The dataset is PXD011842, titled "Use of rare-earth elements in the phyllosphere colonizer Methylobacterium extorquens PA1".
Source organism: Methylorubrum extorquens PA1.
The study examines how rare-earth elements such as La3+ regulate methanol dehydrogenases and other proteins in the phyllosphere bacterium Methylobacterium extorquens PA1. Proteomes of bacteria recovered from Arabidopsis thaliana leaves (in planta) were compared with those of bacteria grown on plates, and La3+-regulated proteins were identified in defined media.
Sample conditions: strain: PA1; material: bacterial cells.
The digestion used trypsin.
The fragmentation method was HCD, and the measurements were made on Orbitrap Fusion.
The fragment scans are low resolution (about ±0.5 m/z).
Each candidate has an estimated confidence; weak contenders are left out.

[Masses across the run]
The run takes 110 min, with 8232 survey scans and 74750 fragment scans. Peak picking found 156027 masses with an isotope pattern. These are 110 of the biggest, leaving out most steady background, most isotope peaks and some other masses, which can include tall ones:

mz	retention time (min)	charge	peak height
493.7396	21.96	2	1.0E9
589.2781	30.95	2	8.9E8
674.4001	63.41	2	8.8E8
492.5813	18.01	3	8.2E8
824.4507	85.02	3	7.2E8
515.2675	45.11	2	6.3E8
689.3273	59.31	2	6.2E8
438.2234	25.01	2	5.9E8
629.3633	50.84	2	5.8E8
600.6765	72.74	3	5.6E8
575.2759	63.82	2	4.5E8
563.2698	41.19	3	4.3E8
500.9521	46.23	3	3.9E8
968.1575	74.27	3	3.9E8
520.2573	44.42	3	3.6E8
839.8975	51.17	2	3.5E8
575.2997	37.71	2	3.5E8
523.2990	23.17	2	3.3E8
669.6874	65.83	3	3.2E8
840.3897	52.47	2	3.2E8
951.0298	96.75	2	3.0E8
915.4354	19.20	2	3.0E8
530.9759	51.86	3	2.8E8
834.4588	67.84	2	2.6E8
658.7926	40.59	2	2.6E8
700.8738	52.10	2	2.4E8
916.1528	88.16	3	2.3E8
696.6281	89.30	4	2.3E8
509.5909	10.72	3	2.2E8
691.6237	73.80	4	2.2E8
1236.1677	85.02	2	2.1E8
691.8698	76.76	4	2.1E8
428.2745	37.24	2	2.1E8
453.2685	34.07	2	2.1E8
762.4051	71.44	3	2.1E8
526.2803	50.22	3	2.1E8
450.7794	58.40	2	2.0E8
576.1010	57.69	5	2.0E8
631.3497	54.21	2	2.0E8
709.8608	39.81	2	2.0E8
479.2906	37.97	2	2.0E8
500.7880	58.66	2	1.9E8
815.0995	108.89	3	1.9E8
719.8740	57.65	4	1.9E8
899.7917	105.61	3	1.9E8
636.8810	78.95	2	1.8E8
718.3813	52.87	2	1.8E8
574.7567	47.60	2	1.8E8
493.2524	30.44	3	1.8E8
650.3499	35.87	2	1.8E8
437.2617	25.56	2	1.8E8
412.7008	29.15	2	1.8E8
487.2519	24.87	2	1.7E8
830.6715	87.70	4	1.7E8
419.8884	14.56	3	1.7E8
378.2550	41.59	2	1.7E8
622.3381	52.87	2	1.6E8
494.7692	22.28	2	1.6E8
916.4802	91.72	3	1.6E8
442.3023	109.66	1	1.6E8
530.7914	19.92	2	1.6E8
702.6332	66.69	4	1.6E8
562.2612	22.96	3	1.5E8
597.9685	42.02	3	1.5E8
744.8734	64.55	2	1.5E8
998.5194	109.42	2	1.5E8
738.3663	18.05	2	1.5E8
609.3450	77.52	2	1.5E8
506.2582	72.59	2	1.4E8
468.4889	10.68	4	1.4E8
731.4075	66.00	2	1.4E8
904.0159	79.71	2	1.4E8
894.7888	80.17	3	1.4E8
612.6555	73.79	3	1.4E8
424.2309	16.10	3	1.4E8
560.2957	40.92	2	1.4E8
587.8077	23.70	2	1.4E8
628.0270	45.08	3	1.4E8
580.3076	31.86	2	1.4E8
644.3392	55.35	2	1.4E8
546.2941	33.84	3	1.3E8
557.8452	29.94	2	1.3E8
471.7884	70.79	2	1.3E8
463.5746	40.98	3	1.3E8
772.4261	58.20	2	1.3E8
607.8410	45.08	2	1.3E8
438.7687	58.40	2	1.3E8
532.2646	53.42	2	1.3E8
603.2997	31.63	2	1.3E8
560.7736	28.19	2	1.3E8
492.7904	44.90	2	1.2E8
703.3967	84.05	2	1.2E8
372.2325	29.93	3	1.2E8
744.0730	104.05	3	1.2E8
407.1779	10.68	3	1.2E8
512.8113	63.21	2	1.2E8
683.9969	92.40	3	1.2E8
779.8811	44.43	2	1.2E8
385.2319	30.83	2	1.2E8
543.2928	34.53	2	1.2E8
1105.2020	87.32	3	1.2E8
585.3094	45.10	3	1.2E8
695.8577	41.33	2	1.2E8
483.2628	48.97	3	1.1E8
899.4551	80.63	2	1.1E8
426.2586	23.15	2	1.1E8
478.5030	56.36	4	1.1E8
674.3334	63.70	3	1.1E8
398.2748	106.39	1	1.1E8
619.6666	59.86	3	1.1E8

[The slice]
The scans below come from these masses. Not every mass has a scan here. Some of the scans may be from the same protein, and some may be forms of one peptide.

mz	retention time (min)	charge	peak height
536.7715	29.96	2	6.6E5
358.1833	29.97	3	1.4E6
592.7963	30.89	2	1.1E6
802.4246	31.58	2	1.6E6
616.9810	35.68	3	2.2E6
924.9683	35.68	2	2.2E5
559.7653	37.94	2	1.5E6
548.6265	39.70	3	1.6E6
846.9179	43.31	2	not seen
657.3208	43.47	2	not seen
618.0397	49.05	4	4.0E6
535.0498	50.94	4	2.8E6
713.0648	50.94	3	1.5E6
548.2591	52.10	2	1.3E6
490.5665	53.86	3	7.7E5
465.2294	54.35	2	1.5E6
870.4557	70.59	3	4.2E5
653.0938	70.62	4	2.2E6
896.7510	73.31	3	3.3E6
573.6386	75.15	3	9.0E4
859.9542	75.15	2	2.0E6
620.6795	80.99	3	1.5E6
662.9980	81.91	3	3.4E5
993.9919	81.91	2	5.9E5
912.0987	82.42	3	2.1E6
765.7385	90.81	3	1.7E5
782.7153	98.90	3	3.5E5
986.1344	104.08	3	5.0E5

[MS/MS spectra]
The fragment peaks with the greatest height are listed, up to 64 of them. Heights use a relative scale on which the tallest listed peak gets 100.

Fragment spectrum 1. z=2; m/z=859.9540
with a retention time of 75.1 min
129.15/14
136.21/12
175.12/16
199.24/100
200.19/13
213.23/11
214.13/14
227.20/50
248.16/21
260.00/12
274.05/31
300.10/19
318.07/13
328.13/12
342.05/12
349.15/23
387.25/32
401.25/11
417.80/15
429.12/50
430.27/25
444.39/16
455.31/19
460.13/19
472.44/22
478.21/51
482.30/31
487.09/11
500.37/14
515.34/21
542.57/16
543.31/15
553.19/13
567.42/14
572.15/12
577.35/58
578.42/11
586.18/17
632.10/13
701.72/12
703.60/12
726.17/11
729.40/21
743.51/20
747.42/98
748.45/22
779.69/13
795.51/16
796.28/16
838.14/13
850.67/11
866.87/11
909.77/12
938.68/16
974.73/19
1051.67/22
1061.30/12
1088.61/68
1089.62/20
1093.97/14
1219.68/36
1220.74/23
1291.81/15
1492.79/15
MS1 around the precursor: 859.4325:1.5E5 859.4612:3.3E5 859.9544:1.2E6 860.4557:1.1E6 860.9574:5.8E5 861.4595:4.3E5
Labelled peaks: 129.15 is y1-H2O, 199.24 is a2, 227.20 is b2, 248.16 is y2, 349.15 is y3, 401.25 is a4, 429.12 is b4, 478.21 is y4, 482.30 is b5-H2O, 500.37 is b5, 577.35 is y5, 578.42 is y5 iso1, 703.60 is y13²⁺, 729.40 is y7-H2O, 747.42 is y7, 748.45 is y7 iso1, 1088.61 is y10, 1089.62 is y10 iso1, 1219.68 is y11, 1220.74 is y11 iso1, 1492.79 is y14
Best hit: LLSDAMNNLGLVETTK, 0.99
Protein: Alpha-1,4 glucan phosphorylase (glgP, A0A2N9AT72, Methylorubrum extorquens)

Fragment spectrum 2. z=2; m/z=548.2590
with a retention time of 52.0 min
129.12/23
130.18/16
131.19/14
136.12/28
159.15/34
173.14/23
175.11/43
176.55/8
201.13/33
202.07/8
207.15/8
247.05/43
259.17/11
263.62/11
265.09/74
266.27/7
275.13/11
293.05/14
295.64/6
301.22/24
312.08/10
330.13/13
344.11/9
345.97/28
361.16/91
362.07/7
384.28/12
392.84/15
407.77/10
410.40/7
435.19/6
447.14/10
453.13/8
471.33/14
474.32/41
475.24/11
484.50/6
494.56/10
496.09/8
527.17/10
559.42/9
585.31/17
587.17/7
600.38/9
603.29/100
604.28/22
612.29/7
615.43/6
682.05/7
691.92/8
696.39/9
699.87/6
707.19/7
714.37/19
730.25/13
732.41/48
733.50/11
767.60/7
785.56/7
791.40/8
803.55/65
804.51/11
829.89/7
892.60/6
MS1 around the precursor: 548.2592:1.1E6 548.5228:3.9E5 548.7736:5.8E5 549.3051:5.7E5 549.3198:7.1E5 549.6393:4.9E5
Labelled peaks: 136.12 is imm(Y), 159.15 is imm(W), 175.11 is y1, 265.09 is a2, 275.13 is b2-H2O, 293.05 is b2, 344.11 is y2-NH3, 361.16 is y2, 362.07 is y2 iso1, 474.32 is y3, 475.24 is y3 iso1, 585.31 is y4-H2O, 603.29 is y4, 604.28 is y4 iso1, 714.37 is y5-H2O, 732.41 is y5, 733.50 is y5 iso1, 803.55 is y6, 804.51 is y6 iso1
Best hit: EYAEEIWR, 0.99
Protein: Alpha-1,4 glucan phosphorylase (glgP, A0A2N9AT72, Methylorubrum extorquens)

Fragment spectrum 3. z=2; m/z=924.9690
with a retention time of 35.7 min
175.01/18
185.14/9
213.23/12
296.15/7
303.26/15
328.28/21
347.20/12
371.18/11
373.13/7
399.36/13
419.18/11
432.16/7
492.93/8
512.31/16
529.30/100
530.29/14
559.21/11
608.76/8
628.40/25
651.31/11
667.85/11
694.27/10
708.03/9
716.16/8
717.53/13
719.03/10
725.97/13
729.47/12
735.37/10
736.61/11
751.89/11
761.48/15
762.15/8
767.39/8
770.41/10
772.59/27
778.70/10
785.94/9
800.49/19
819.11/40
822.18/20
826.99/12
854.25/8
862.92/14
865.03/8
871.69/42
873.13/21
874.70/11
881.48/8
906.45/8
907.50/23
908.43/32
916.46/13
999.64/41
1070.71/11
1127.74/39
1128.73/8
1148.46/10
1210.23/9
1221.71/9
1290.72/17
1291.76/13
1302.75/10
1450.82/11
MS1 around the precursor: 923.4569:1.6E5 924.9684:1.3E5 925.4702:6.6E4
Labelled peaks: 175.01 is y1, 185.14 is a2, 213.23 is b2, 303.26 is y2, 328.28 is b3, 371.18 is a4, 399.36 is b4, 432.16 is y3, 512.31 is y4-NH3, 529.30 is y4, 530.29 is y4 iso1, 559.21 is b5, 628.40 is y5, 694.27 is a6, 725.97 is y13²⁺, 729.47 is y6, 761.48 is b7-H2O or y14²⁺, 800.49 is y7, 819.11 is y15²⁺, 871.69 is y8, 999.64 is y9, 1070.71 is y10, 1127.74 is y11, 1128.73 is y11 iso1, 1221.71 is b12, 1290.72 is y12, 1291.76 is y12 iso1, 1302.75 is b13-H2O, 1450.82 is y13
Best hit: IVDAC[Carbamidomethyl]YGAQAATVPEKR, 0.99
Protein: Alpha-1,4 glucan phosphorylase (glgP, A0A2N9AT72, Methylorubrum extorquens)

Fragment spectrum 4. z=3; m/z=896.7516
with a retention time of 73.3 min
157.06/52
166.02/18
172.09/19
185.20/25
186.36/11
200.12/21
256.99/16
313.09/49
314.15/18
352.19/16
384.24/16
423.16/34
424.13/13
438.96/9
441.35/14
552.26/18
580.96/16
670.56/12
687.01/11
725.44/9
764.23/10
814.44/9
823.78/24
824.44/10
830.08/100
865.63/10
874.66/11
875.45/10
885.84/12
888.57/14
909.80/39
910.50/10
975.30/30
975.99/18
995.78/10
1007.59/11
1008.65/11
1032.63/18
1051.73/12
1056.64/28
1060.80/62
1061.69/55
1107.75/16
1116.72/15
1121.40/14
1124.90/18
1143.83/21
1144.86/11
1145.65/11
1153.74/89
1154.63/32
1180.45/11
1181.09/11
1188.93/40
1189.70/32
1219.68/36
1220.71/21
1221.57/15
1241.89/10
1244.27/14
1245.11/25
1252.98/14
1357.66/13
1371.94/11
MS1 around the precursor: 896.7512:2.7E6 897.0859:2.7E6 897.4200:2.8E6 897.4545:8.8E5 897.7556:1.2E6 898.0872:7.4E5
Labelled peaks: 157.06 is a2 or y1-H2O, 185.20 is b2, 313.09 is b3, 384.24 is b4, 423.16 is b5-H2O, 424.13 is b5-H2O iso1, 441.35 is b5, 552.26 is b6-NH3, 909.80 is y16²⁺, 975.30 is y17²⁺, 1007.59 is y9, 1060.80 is y19²⁺, 1121.40 is b22²⁺, 1124.90 is y20²⁺, 1188.93 is y22²⁺, 1219.68 is y11, 1220.71 is y11 iso1, 1252.98 is y23²⁺
Best hit: ALQAGQGNMAQFDHPDLGGFGQWSR, 0.90
Protein: SHOCT domain-containing protein (TK0001_2605, A0A2N9APB2, Methylorubrum extorquens)

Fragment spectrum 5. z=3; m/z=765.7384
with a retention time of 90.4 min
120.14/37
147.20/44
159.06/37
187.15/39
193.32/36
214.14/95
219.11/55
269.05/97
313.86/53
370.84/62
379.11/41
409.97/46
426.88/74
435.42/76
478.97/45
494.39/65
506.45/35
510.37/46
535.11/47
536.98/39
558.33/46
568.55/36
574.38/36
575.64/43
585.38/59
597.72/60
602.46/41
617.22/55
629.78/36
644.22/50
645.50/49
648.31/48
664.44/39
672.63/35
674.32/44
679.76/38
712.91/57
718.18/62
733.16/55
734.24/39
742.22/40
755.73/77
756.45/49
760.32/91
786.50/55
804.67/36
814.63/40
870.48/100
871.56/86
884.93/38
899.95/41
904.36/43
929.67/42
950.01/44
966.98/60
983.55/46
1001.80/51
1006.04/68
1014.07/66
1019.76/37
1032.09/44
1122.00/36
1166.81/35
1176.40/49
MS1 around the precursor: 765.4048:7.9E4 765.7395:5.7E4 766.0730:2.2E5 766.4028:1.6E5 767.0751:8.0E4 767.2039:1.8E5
Labelled peaks: 147.20 is y1, 159.06 is imm(W), 269.05 is b2, 510.37 is b4, 585.38 is y9²⁺, 733.16 is y6, 755.73 is y12²⁺, 786.50 is b6, 870.48 is y7, 950.01 is y15²⁺, 983.55 is y8, 1014.07 is y16²⁺
Best hit: HMQIIYLINWLHLEEQSK, 0.98
Protein: Alpha-1,4 glucan phosphorylase (glgP, A0A2N9AT72, Methylorubrum extorquens)

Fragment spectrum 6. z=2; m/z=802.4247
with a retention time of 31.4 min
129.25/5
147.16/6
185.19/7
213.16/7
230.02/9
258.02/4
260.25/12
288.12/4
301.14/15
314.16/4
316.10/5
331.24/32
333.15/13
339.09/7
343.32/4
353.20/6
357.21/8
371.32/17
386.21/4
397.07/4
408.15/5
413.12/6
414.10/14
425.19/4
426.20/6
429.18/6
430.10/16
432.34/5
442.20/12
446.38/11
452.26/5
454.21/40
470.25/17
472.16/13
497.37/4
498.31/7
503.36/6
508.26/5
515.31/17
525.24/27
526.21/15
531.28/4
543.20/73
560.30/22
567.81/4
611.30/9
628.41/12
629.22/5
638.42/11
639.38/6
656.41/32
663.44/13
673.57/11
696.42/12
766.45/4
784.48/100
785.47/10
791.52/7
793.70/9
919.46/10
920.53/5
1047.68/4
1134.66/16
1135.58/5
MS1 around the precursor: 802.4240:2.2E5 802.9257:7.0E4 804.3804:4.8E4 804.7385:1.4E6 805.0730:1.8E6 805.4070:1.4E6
Labelled peaks: 185.19 is a2, 213.16 is b2, 288.12 is y2, 314.16 is b3, 343.32 is a4, 353.20 is b4-H2O, 357.21 is y3-H2O, 371.32 is b4, 452.26 is b5-H2O, 470.25 is b5, 515.31 is y10-H2O²⁺, 531.28 is y5-H2O, 567.81 is y11²⁺, 663.44 is y7, 696.42 is y14²⁺, 791.52 is y8, 793.70 is prec-H2O²⁺, 919.46 is y9, 920.53 is y9 iso1, 1047.68 is y10, 1134.66 is y11, 1135.58 is y11 iso1
Best hit: LVTGVSQQQGGSSSLR, 0.99
Protein: SHOCT domain-containing protein (TK0001_2605, A0A2N9APB2, Methylorubrum extorquens)

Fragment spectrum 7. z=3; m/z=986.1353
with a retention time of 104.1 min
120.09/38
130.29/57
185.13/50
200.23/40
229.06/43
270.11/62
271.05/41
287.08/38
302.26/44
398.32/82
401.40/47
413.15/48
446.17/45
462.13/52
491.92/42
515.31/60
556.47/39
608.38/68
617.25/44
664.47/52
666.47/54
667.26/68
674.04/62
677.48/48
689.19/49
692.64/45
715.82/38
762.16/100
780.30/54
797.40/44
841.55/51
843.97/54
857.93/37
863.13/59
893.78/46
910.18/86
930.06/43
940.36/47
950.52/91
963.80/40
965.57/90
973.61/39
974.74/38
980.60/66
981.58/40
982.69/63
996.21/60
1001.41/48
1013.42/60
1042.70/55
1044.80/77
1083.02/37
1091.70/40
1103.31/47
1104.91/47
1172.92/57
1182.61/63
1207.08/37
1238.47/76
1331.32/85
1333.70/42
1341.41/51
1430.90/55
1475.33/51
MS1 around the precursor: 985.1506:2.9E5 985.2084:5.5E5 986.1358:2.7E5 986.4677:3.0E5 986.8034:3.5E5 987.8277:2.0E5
Labelled peaks: -
Best hit: no reliable match

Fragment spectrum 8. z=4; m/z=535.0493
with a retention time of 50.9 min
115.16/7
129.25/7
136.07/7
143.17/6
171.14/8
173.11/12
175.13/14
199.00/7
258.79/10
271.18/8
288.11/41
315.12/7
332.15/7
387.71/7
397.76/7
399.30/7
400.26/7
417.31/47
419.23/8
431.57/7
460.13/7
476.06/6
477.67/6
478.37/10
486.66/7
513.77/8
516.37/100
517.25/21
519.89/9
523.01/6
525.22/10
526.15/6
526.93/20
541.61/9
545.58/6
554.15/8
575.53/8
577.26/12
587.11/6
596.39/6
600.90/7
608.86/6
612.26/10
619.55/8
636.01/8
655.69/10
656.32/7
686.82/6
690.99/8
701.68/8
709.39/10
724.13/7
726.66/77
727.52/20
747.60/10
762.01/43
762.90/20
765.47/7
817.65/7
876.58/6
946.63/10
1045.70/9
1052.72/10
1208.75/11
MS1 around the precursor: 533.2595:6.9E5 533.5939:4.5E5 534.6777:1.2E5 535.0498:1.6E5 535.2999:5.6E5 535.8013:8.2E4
Labelled peaks: 115.16 is a2, 136.07 is imm(Y), 143.17 is b2, 175.13 is y1, 258.79 is y4²⁺, 271.18 is y2-NH3, 288.11 is y2, 315.12 is b4, 399.30 is y3-H2O, 400.26 is y3-NH3, 417.31 is y3, 478.37 is b5, 516.37 is y4, 517.25 is y4 iso1, 526.93 is b10²⁺, 541.61 is b17³⁺, 577.26 is b6, 612.26 is y12²⁺ or b12²⁺, 726.66 is b15²⁺, 762.01 is b16²⁺, 1052.72 is b10
Best hit: AAATYVKPLHVAGGDAVVELR, 0.99
Protein: Alpha-1,4 glucan phosphorylase (glgP, A0A2N9AT72, Methylorubrum extorquens)

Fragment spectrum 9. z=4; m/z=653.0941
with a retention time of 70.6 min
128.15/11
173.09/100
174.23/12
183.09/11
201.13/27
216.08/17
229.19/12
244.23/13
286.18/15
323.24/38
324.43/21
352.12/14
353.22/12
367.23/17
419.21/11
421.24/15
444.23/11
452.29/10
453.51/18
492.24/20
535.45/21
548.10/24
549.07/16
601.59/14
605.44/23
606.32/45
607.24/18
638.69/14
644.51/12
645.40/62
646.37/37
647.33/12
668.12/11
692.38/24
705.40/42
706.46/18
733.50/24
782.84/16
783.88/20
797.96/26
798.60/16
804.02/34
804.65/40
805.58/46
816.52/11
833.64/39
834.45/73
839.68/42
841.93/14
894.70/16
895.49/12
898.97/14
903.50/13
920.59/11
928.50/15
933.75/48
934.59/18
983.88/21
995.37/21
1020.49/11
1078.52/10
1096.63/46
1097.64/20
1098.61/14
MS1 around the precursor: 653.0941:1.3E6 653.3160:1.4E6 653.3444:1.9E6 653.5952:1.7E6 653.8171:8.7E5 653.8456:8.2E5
Labelled peaks: 173.09 is a2, 201.13 is b2, 323.24 is y5²⁺, 419.21 is y3, 638.69 is b12²⁺, 645.40 is y5, 668.12 is y12²⁺, 692.38 is b7, 804.02 is y22³⁺, 805.58 is b8, 928.50 is y8, 933.75 is b18²⁺, 995.37 is y18²⁺, 1096.63 is y10, 1097.64 is y10 iso1
Best hit: SLPDHAAIQLNDTHPAIAVPELMR, 0.99
Protein: a variant or close relative of Alpha-1,4 glucan phosphorylase (glgP, A0A2N9AT72, Methylorubrum extorquens)

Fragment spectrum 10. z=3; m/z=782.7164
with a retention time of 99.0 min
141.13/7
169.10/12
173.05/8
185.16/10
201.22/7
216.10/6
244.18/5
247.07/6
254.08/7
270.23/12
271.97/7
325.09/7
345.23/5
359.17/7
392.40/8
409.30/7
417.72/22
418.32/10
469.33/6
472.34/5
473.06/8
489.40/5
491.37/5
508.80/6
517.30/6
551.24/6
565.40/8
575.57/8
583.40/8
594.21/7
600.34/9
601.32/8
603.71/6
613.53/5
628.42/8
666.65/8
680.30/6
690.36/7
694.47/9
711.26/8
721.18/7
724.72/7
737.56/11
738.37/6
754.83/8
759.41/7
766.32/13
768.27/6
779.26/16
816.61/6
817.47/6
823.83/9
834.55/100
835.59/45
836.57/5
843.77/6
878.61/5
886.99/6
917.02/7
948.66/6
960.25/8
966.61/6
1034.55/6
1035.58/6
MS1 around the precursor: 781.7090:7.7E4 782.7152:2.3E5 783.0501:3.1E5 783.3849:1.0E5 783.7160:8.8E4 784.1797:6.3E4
Labelled peaks: 185.16 is b2, 270.23 is y2-H2O, 345.23 is y3, 491.37 is y4-NH3, 565.40 is y5, 600.34 is b11²⁺, 666.65 is y6, 694.47 is b6, 737.56 is y7, 738.37 is y7 iso1, 816.61 is y8-H2O, 834.55 is y8, 835.59 is y8 iso1
Best hit: LAAC[Carbamidomethyl]FMESMASLSIPATGYGIR, 0.90
Protein: Alpha-1,4 glucan phosphorylase (glgP, A0A2N9AT72, Methylorubrum extorquens)

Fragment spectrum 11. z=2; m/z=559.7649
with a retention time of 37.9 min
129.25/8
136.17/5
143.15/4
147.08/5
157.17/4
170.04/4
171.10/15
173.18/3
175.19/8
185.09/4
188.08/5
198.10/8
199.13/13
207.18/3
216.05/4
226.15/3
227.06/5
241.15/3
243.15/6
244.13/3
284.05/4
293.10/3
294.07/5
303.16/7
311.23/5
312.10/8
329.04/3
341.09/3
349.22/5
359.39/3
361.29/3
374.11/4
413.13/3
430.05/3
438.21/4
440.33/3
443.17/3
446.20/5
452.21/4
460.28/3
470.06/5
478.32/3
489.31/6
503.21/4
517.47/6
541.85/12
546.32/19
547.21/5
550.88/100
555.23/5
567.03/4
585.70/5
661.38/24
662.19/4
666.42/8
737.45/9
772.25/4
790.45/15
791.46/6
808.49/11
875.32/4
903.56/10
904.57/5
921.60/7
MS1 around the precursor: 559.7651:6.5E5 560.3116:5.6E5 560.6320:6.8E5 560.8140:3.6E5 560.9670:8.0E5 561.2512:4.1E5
Labelled peaks: 157.17 is y1-H2O, 175.19 is y1, 188.08 is a2, 198.10 is b2-H2O, 199.13 is b2-NH3, 303.16 is y2, 311.23 is b3-H2O, 312.10 is b3-NH3, 440.33 is b4-H2O, 489.31 is y3, 546.32 is y4, 547.21 is y4 iso1, 550.88 is prec-H2O²⁺, 555.23 is b5-H2O, 661.38 is y5, 662.19 is y5 iso1, 790.45 is y6, 791.46 is y6 iso1, 903.56 is y7, 904.57 is y7 iso1
Best hit: QSLEDGWQR, 0.99
Protein: Alpha-1,4 glucan phosphorylase (glgP, A0A2N9AT72, Methylorubrum extorquens)

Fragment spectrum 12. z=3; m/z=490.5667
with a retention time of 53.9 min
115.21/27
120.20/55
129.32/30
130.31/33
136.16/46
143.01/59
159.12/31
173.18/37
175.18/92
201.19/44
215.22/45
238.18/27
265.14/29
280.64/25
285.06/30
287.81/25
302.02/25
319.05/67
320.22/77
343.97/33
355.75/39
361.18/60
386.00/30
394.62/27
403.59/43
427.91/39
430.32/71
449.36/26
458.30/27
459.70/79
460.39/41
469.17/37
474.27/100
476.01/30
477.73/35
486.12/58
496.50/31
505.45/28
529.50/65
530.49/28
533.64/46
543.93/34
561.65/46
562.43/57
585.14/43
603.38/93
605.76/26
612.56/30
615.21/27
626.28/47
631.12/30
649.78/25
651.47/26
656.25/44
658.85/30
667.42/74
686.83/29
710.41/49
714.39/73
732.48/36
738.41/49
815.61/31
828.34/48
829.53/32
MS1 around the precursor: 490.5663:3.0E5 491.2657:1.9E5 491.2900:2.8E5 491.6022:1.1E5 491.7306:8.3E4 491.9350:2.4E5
Against scan 2, this peptide measures about 374.17 Da heavier. Shared peaks include that scan's y1, y2, y3, y4 and y5. Moved by the same mass: scan 2's b2 to 667.42 (b5 here).
Labelled peaks: 136.16 is imm(Y), 159.12 is imm(W), 175.18 is y1, 361.18 is y2, 474.27 is y3, 603.38 is y4, 626.28 is y9²⁺, 667.42 is b5, 732.48 is y5, 738.41 is b6
Best hit: SMREYAEEIWR, 0.99
Protein: Alpha-1,4 glucan phosphorylase (glgP, A0A2N9AT72, Methylorubrum extorquens)

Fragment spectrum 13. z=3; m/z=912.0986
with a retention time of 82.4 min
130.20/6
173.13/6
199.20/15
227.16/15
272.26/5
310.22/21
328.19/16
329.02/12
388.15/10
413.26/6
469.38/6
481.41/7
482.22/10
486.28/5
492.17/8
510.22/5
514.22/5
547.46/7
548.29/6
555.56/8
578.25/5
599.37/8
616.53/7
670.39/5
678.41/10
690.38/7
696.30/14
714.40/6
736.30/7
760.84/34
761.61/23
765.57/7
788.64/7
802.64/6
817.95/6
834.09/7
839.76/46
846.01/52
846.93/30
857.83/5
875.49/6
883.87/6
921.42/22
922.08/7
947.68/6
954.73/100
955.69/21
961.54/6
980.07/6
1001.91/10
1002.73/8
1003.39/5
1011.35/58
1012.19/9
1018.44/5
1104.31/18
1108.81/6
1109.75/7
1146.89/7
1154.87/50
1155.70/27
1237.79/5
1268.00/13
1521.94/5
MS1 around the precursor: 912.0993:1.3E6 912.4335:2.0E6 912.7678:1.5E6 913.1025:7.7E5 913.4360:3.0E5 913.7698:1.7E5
Labelled peaks: 130.20 is y1-NH3, 173.13 is a2, 310.22 is y2, 481.41 is y8²⁺, 482.22 is y4, 510.22 is b5-H2O, 690.38 is y6-H2O, 696.30 is b6-H2O, 714.40 is b6, 760.84 is y12²⁺, 817.95 is y13²⁺, 839.76 is y21-H2O³⁺ or y21-NH3³⁺, 954.73 is y16²⁺, 961.54 is y8, 1001.91 is y17-H2O²⁺, 1011.35 is y17²⁺, 1104.31 is y18²⁺, 1154.87 is y19²⁺, 1237.79 is y10, 1268.00 is y21²⁺
Best hit: EAPETWLSEGNPWEFPRPEATYK, 0.99
Protein: Alpha-1,4 glucan phosphorylase (glgP, A0A2N9AT72, Methylorubrum extorquens)

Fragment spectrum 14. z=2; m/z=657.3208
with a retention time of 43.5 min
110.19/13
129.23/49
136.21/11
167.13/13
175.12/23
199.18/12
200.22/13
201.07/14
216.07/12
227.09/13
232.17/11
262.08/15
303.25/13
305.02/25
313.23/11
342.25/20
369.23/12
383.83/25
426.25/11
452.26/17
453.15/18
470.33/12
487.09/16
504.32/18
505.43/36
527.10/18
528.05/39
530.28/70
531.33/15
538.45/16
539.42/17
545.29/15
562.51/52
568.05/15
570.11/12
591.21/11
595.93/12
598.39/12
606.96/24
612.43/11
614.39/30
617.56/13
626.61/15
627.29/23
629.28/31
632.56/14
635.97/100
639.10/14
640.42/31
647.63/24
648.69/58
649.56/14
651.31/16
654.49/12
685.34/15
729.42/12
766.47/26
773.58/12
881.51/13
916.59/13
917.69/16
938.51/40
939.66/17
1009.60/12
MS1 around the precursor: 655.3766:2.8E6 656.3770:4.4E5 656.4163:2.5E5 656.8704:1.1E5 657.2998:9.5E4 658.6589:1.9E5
Labelled peaks: 110.19 is imm(H), 175.12 is y1, 232.17 is y2, 303.25 is y3, 305.02 is b2, 383.83 is y8²⁺ or b7-H2O²⁺, 505.43 is y11²⁺, 530.28 is y6, 531.33 is y6 iso1, 562.51 is y12²⁺, 629.28 is y7, 648.69 is prec-H2O²⁺, 685.34 is b6, 766.47 is y8, 881.51 is y9, 938.51 is y10, 939.66 is y10 iso1, 1009.60 is y11
Best hit: [Carbamyl]-FNAGDHVGAVAGR, 0.80 or anything else, 0.20
Protein: Alpha-1,4 glucan phosphorylase (glgP, A0A2N9AT72, Methylorubrum extorquens), if the peptide is right

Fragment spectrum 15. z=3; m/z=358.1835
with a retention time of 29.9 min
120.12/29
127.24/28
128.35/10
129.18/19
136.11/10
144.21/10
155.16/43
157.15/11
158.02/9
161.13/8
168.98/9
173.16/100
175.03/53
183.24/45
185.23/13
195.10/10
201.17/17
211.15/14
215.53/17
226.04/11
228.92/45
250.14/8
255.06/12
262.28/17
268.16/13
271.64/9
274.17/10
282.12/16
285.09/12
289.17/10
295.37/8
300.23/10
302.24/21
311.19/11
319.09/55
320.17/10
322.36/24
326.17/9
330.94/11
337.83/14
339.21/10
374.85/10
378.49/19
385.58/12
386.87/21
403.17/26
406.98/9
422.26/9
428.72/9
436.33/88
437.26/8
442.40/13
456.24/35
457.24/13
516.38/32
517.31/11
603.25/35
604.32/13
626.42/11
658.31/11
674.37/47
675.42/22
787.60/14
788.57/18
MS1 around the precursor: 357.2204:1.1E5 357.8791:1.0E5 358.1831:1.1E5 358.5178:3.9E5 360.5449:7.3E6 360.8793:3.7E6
Labelled peaks: 120.12 is imm(F), 161.13 is a2, 175.03 is y1, 228.92 is y4²⁺, 262.28 is y2, 268.16 is b3-H2O, 295.37 is y8³⁺, 319.09 is y3, 337.83 is y6²⁺, 456.24 is y4, 457.24 is y4 iso1, 603.25 is y5, 604.32 is y5 iso1, 674.37 is y6, 675.42 is y6 iso1
Best hit: MGPLAFHGSR, 0.99
Protein: Alpha-1,4 glucan phosphorylase (glgP, A0A2N9AT72, Methylorubrum extorquens)

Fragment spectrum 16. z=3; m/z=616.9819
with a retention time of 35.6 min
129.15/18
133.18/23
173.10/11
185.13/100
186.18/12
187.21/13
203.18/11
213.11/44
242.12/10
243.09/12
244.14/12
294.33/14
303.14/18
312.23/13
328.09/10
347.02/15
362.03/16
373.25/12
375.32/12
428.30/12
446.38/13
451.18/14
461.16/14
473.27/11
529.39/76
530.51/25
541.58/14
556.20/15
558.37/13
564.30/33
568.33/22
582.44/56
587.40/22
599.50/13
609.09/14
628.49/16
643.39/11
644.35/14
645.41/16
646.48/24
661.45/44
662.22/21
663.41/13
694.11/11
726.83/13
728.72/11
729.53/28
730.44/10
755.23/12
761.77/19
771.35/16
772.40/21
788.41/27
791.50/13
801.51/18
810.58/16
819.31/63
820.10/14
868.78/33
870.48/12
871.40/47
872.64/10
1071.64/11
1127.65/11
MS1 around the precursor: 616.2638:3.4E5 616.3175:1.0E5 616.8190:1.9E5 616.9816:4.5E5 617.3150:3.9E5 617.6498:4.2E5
Same neutral mass as scan 3, in a different charge state and at about the same time. Recurring here: scan 3's b2, y2, y4, y5, y6, y8, y11 and y15²⁺.
Labelled peaks: 185.13 is a2, 213.11 is b2, 303.14 is y2, 529.39 is y4, 530.51 is y4 iso1, 564.30 is y11²⁺, 628.49 is y5, 729.53 is y6, 730.44 is y6 iso1, 761.77 is y14²⁺, 819.31 is y15²⁺, 868.78 is y16²⁺, 871.40 is y8, 1127.65 is y11
Best hit: IVDAC[Carbamidomethyl]YGAQAATVPEKR, 0.99
Protein: Alpha-1,4 glucan phosphorylase (glgP, A0A2N9AT72, Methylorubrum extorquens)

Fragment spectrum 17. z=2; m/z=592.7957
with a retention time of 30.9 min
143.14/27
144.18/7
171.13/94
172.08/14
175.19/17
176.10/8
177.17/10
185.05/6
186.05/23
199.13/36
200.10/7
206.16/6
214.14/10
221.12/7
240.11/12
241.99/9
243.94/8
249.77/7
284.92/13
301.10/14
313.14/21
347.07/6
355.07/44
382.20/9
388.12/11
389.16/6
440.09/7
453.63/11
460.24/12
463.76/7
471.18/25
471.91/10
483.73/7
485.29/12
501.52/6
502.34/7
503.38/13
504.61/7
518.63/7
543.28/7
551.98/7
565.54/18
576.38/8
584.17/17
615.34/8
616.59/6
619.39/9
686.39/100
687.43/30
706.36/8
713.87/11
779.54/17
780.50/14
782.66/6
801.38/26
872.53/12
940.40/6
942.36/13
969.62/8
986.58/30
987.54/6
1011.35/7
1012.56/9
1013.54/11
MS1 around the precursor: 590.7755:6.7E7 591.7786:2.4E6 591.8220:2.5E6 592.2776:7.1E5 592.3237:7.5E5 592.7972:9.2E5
Labelled peaks: 171.13 is a2, 175.19 is y1, 199.13 is b2, 313.14 is b3, 347.07 is y3, 460.24 is y4, 543.28 is y10²⁺, 686.39 is y6, 687.43 is y6 iso1, 801.38 is y7, 872.53 is y8, 986.58 is y9, 987.54 is y9 iso1
Best hit: VVNADPEIGDR, 0.90
Protein: Alpha-1,4 glucan phosphorylase (glgP, A0A2N9AT72, Methylorubrum extorquens)

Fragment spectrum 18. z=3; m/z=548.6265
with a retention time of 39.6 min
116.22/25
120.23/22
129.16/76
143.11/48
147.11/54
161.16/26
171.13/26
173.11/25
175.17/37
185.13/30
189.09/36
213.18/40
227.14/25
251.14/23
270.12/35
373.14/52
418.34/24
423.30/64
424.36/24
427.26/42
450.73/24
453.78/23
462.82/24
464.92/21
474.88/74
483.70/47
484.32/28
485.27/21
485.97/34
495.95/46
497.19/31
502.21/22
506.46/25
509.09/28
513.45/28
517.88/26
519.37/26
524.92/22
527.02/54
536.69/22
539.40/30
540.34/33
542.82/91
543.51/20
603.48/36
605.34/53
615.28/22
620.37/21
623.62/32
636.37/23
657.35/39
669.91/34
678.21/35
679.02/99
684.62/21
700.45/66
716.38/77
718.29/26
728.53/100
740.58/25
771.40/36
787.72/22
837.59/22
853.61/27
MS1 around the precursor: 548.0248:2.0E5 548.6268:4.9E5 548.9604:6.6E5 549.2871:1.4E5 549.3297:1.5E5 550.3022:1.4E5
Labelled peaks: 147.11 is y1, 161.16 is a2, 171.13 is b2-H2O, 189.09 is b2, 270.12 is b3-H2O, 373.14 is y3, 427.26 is y7²⁺, 464.92 is b8²⁺, 483.70 is y8²⁺, 485.97 is y12³⁺, 502.21 is y4, 506.46 is b9-H2O²⁺, 542.82 is prec-H2O³⁺, 605.34 is y10²⁺, 615.28 is y5, 636.37 is b11²⁺, 679.02 is y11²⁺, 716.38 is y6, 728.53 is y12²⁺, 740.58 is b13-H2O²⁺
Best hit: STVFKDLHTIEPEK, 0.99
Protein: Alpha-1,4 glucan phosphorylase (glgP, A0A2N9AT72, Methylorubrum extorquens)

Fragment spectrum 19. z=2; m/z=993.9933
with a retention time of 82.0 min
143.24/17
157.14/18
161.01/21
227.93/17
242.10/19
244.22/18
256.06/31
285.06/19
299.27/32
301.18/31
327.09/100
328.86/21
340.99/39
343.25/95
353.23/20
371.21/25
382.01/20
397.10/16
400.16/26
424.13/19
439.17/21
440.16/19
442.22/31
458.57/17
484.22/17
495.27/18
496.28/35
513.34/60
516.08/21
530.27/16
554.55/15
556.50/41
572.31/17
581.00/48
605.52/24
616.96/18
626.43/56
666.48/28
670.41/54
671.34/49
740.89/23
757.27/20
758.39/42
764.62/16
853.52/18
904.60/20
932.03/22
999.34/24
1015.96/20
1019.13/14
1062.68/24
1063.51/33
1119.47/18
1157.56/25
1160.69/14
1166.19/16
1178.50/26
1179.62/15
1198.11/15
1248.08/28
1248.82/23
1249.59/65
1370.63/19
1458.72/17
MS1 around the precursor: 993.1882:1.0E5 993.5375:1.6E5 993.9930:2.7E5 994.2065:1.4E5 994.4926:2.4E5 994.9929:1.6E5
Labelled peaks: 157.14 is a2 or y1-H2O, 256.06 is b3, 299.27 is a4, 327.09 is b4, 343.25 is y3, 626.43 is b7, 670.41 is y6, 757.27 is y7, 904.60 is y8, 1062.68 is y10
Best hit: LAAALDAIADGTFSPDDPAR, 0.99
Protein: Alpha-1,4 glucan phosphorylase (glgP, A0A2N9AT72, Methylorubrum extorquens)

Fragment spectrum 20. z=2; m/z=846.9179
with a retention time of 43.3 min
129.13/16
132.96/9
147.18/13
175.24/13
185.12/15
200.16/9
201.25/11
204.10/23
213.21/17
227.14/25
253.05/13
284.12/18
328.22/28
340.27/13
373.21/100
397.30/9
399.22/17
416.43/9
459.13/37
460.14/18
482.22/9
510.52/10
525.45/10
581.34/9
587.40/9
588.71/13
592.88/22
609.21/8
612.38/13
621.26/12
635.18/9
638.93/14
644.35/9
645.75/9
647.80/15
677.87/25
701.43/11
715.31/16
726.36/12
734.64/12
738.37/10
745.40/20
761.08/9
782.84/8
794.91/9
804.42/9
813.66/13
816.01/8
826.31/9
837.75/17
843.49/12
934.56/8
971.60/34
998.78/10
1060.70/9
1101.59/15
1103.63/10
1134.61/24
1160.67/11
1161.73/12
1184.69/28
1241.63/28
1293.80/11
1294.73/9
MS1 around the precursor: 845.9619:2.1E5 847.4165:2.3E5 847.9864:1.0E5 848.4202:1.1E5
Relative to scan 3, the neutral mass is about 156.10 Da lighter. The peaks in common include that scan's b2, b3 and b4. Moved by the same mass: scan 3's y2 to 147.18 (y1 here), y4 to 373.21 (y3 here), y7 to 644.35 (y6 here), y8 to 715.31 (y7 here), y9 to 843.49 (y8 here).
Labelled peaks: 129.13 is y1-H2O, 147.18 is y1, 185.12 is a2, 213.21 is b2, 328.22 is b3, 373.21 is y3, 399.22 is b4, 644.35 is y6, 647.80 is y12²⁺, 715.31 is y7, 843.49 is y8, 971.60 is y10, 1134.61 is y11
Best hit: IVDAC[Carbamidomethyl]YGAQAATVPEK, 0.99
Protein: Alpha-1,4 glucan phosphorylase (glgP, A0A2N9AT72, Methylorubrum extorquens)

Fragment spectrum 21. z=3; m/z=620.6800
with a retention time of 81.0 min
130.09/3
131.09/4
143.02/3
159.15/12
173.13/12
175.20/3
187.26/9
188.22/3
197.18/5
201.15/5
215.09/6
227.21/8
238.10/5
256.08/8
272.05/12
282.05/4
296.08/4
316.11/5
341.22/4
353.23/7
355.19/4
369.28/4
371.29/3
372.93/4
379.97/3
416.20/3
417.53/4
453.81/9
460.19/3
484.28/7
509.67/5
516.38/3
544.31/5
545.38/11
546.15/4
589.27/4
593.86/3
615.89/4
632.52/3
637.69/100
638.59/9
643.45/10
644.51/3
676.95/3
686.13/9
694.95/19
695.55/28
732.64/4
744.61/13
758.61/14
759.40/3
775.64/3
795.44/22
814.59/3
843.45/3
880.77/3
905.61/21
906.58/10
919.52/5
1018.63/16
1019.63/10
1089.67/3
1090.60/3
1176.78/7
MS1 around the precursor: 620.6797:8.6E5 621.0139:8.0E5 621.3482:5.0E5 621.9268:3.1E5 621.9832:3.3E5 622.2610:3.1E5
Labelled peaks: 131.09 is a2, 159.15 is b2, 175.20 is y1, 187.26 is b4²⁺, 355.19 is b4-H2O, 545.38 is y9²⁺, 637.69 is y11²⁺, 643.45 is y5, 644.51 is y5 iso1, 686.13 is y12-H2O²⁺, 694.95 is y12²⁺, 744.61 is y13²⁺, 758.61 is y6, 905.61 is y7, 906.58 is y7 iso1, 1018.63 is y8, 1019.63 is y8 iso1, 1089.67 is y9, 1176.78 is y10
Best hit: TGITVDPSALFDVQIKR, 0.99
Protein: Alpha-1,4 glucan phosphorylase (glgP, A0A2N9AT72, Methylorubrum extorquens)

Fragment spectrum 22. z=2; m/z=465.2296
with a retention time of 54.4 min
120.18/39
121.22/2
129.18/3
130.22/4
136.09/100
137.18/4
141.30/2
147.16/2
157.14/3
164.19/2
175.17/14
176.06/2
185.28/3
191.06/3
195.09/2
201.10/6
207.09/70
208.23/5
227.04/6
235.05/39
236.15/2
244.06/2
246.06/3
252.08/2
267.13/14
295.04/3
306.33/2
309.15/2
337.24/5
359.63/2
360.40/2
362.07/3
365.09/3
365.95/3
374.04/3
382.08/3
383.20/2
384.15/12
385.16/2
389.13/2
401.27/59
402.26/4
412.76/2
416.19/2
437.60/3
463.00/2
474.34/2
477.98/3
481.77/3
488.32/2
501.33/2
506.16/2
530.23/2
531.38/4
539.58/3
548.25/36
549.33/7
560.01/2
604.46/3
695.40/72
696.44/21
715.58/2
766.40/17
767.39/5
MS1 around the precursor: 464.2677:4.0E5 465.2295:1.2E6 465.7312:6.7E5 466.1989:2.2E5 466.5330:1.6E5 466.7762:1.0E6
Labelled peaks: 120.18 is imm(F), 157.14 is y1-H2O, 175.17 is y1, 207.09 is a2, 235.05 is b2, 384.15 is y3-NH3, 385.16 is y3-NH3 iso1, 401.27 is y3, 402.26 is y3 iso1, 530.23 is y4-H2O, 548.25 is y4, 549.33 is y4 iso1, 695.40 is y5, 696.44 is y5 iso1, 766.40 is y6, 767.39 is y6 iso1
Best hit: YAFFPER, 0.99
Protein: SHOCT domain-containing protein (TK0001_2605, A0A2N9APB2, Methylorubrum extorquens)

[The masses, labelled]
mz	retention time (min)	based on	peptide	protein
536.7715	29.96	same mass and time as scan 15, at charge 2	MGPLAFHGSR	glgP
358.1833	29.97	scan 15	MGPLAFHGSR	glgP
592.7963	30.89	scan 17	VVNADPEIGDR	glgP
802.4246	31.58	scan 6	LVTGVSQQQGGSSSLR	SHOCT domain-containing protein (A0A2N9APB2)
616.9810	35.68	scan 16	IVDAC[Carbamidomethyl]YGAQAATVPEKR	glgP
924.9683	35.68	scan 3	IVDAC[Carbamidomethyl]YGAQAATVPEKR	glgP
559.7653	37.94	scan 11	QSLEDGWQR	glgP
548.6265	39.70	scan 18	STVFKDLHTIEPEK	glgP
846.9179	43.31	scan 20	IVDAC[Carbamidomethyl]YGAQAATVPEK	glgP
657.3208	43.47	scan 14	[Carbamyl]-FNAGDHVGAVAGR (uncertain)	glgP, if the peptide is right
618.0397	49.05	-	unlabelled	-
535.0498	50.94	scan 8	AAATYVKPLHVAGGDAVVELR	glgP
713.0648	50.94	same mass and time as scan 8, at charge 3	AAATYVKPLHVAGGDAVVELR	glgP
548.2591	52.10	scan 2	EYAEEIWR	glgP
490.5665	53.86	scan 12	SMREYAEEIWR	glgP
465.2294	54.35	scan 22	YAFFPER	SHOCT domain-containing protein (A0A2N9APB2)
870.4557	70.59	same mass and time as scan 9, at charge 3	SLPDHAAIQLNDTHPAIAVPELMR	a variant or close relative of glgP
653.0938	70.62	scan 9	SLPDHAAIQLNDTHPAIAVPELMR	a variant or close relative of glgP
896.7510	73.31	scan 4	ALQAGQGNMAQFDHPDLGGFGQWSR	SHOCT domain-containing protein (A0A2N9APB2)
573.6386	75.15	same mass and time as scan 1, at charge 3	LLSDAMNNLGLVETTK	glgP
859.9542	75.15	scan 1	LLSDAMNNLGLVETTK	glgP
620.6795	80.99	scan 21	TGITVDPSALFDVQIKR	glgP
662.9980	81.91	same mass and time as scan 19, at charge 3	LAAALDAIADGTFSPDDPAR	glgP
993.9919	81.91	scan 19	LAAALDAIADGTFSPDDPAR	glgP
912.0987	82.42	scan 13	EAPETWLSEGNPWEFPRPEATYK	glgP
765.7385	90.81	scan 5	HMQIIYLINWLHLEEQSK	glgP
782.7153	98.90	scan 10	LAAC[Carbamidomethyl]FMESMASLSIPATGYGIR	glgP
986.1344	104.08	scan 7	unlabelled	-

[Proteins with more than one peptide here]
- Scans 1, 2, 3, 5, 8, 9, 10, 11, 12, 13, 15, 16, 17, 18, 19, 20 and 21: 16 peptides of Alpha-1,4 glucan phosphorylase (glgP, A0A2N9AT72, Methylorubrum extorquens) or of its close relatives. Scan 14 may belong here too.
- Scans 4, 6 and 22: 3 peptides of SHOCT domain-containing protein (TK0001_2605, A0A2N9APB2, Methylorubrum extorquens). These scans cover residues 32-56, 118-124 and 144-159 of its 266 residues.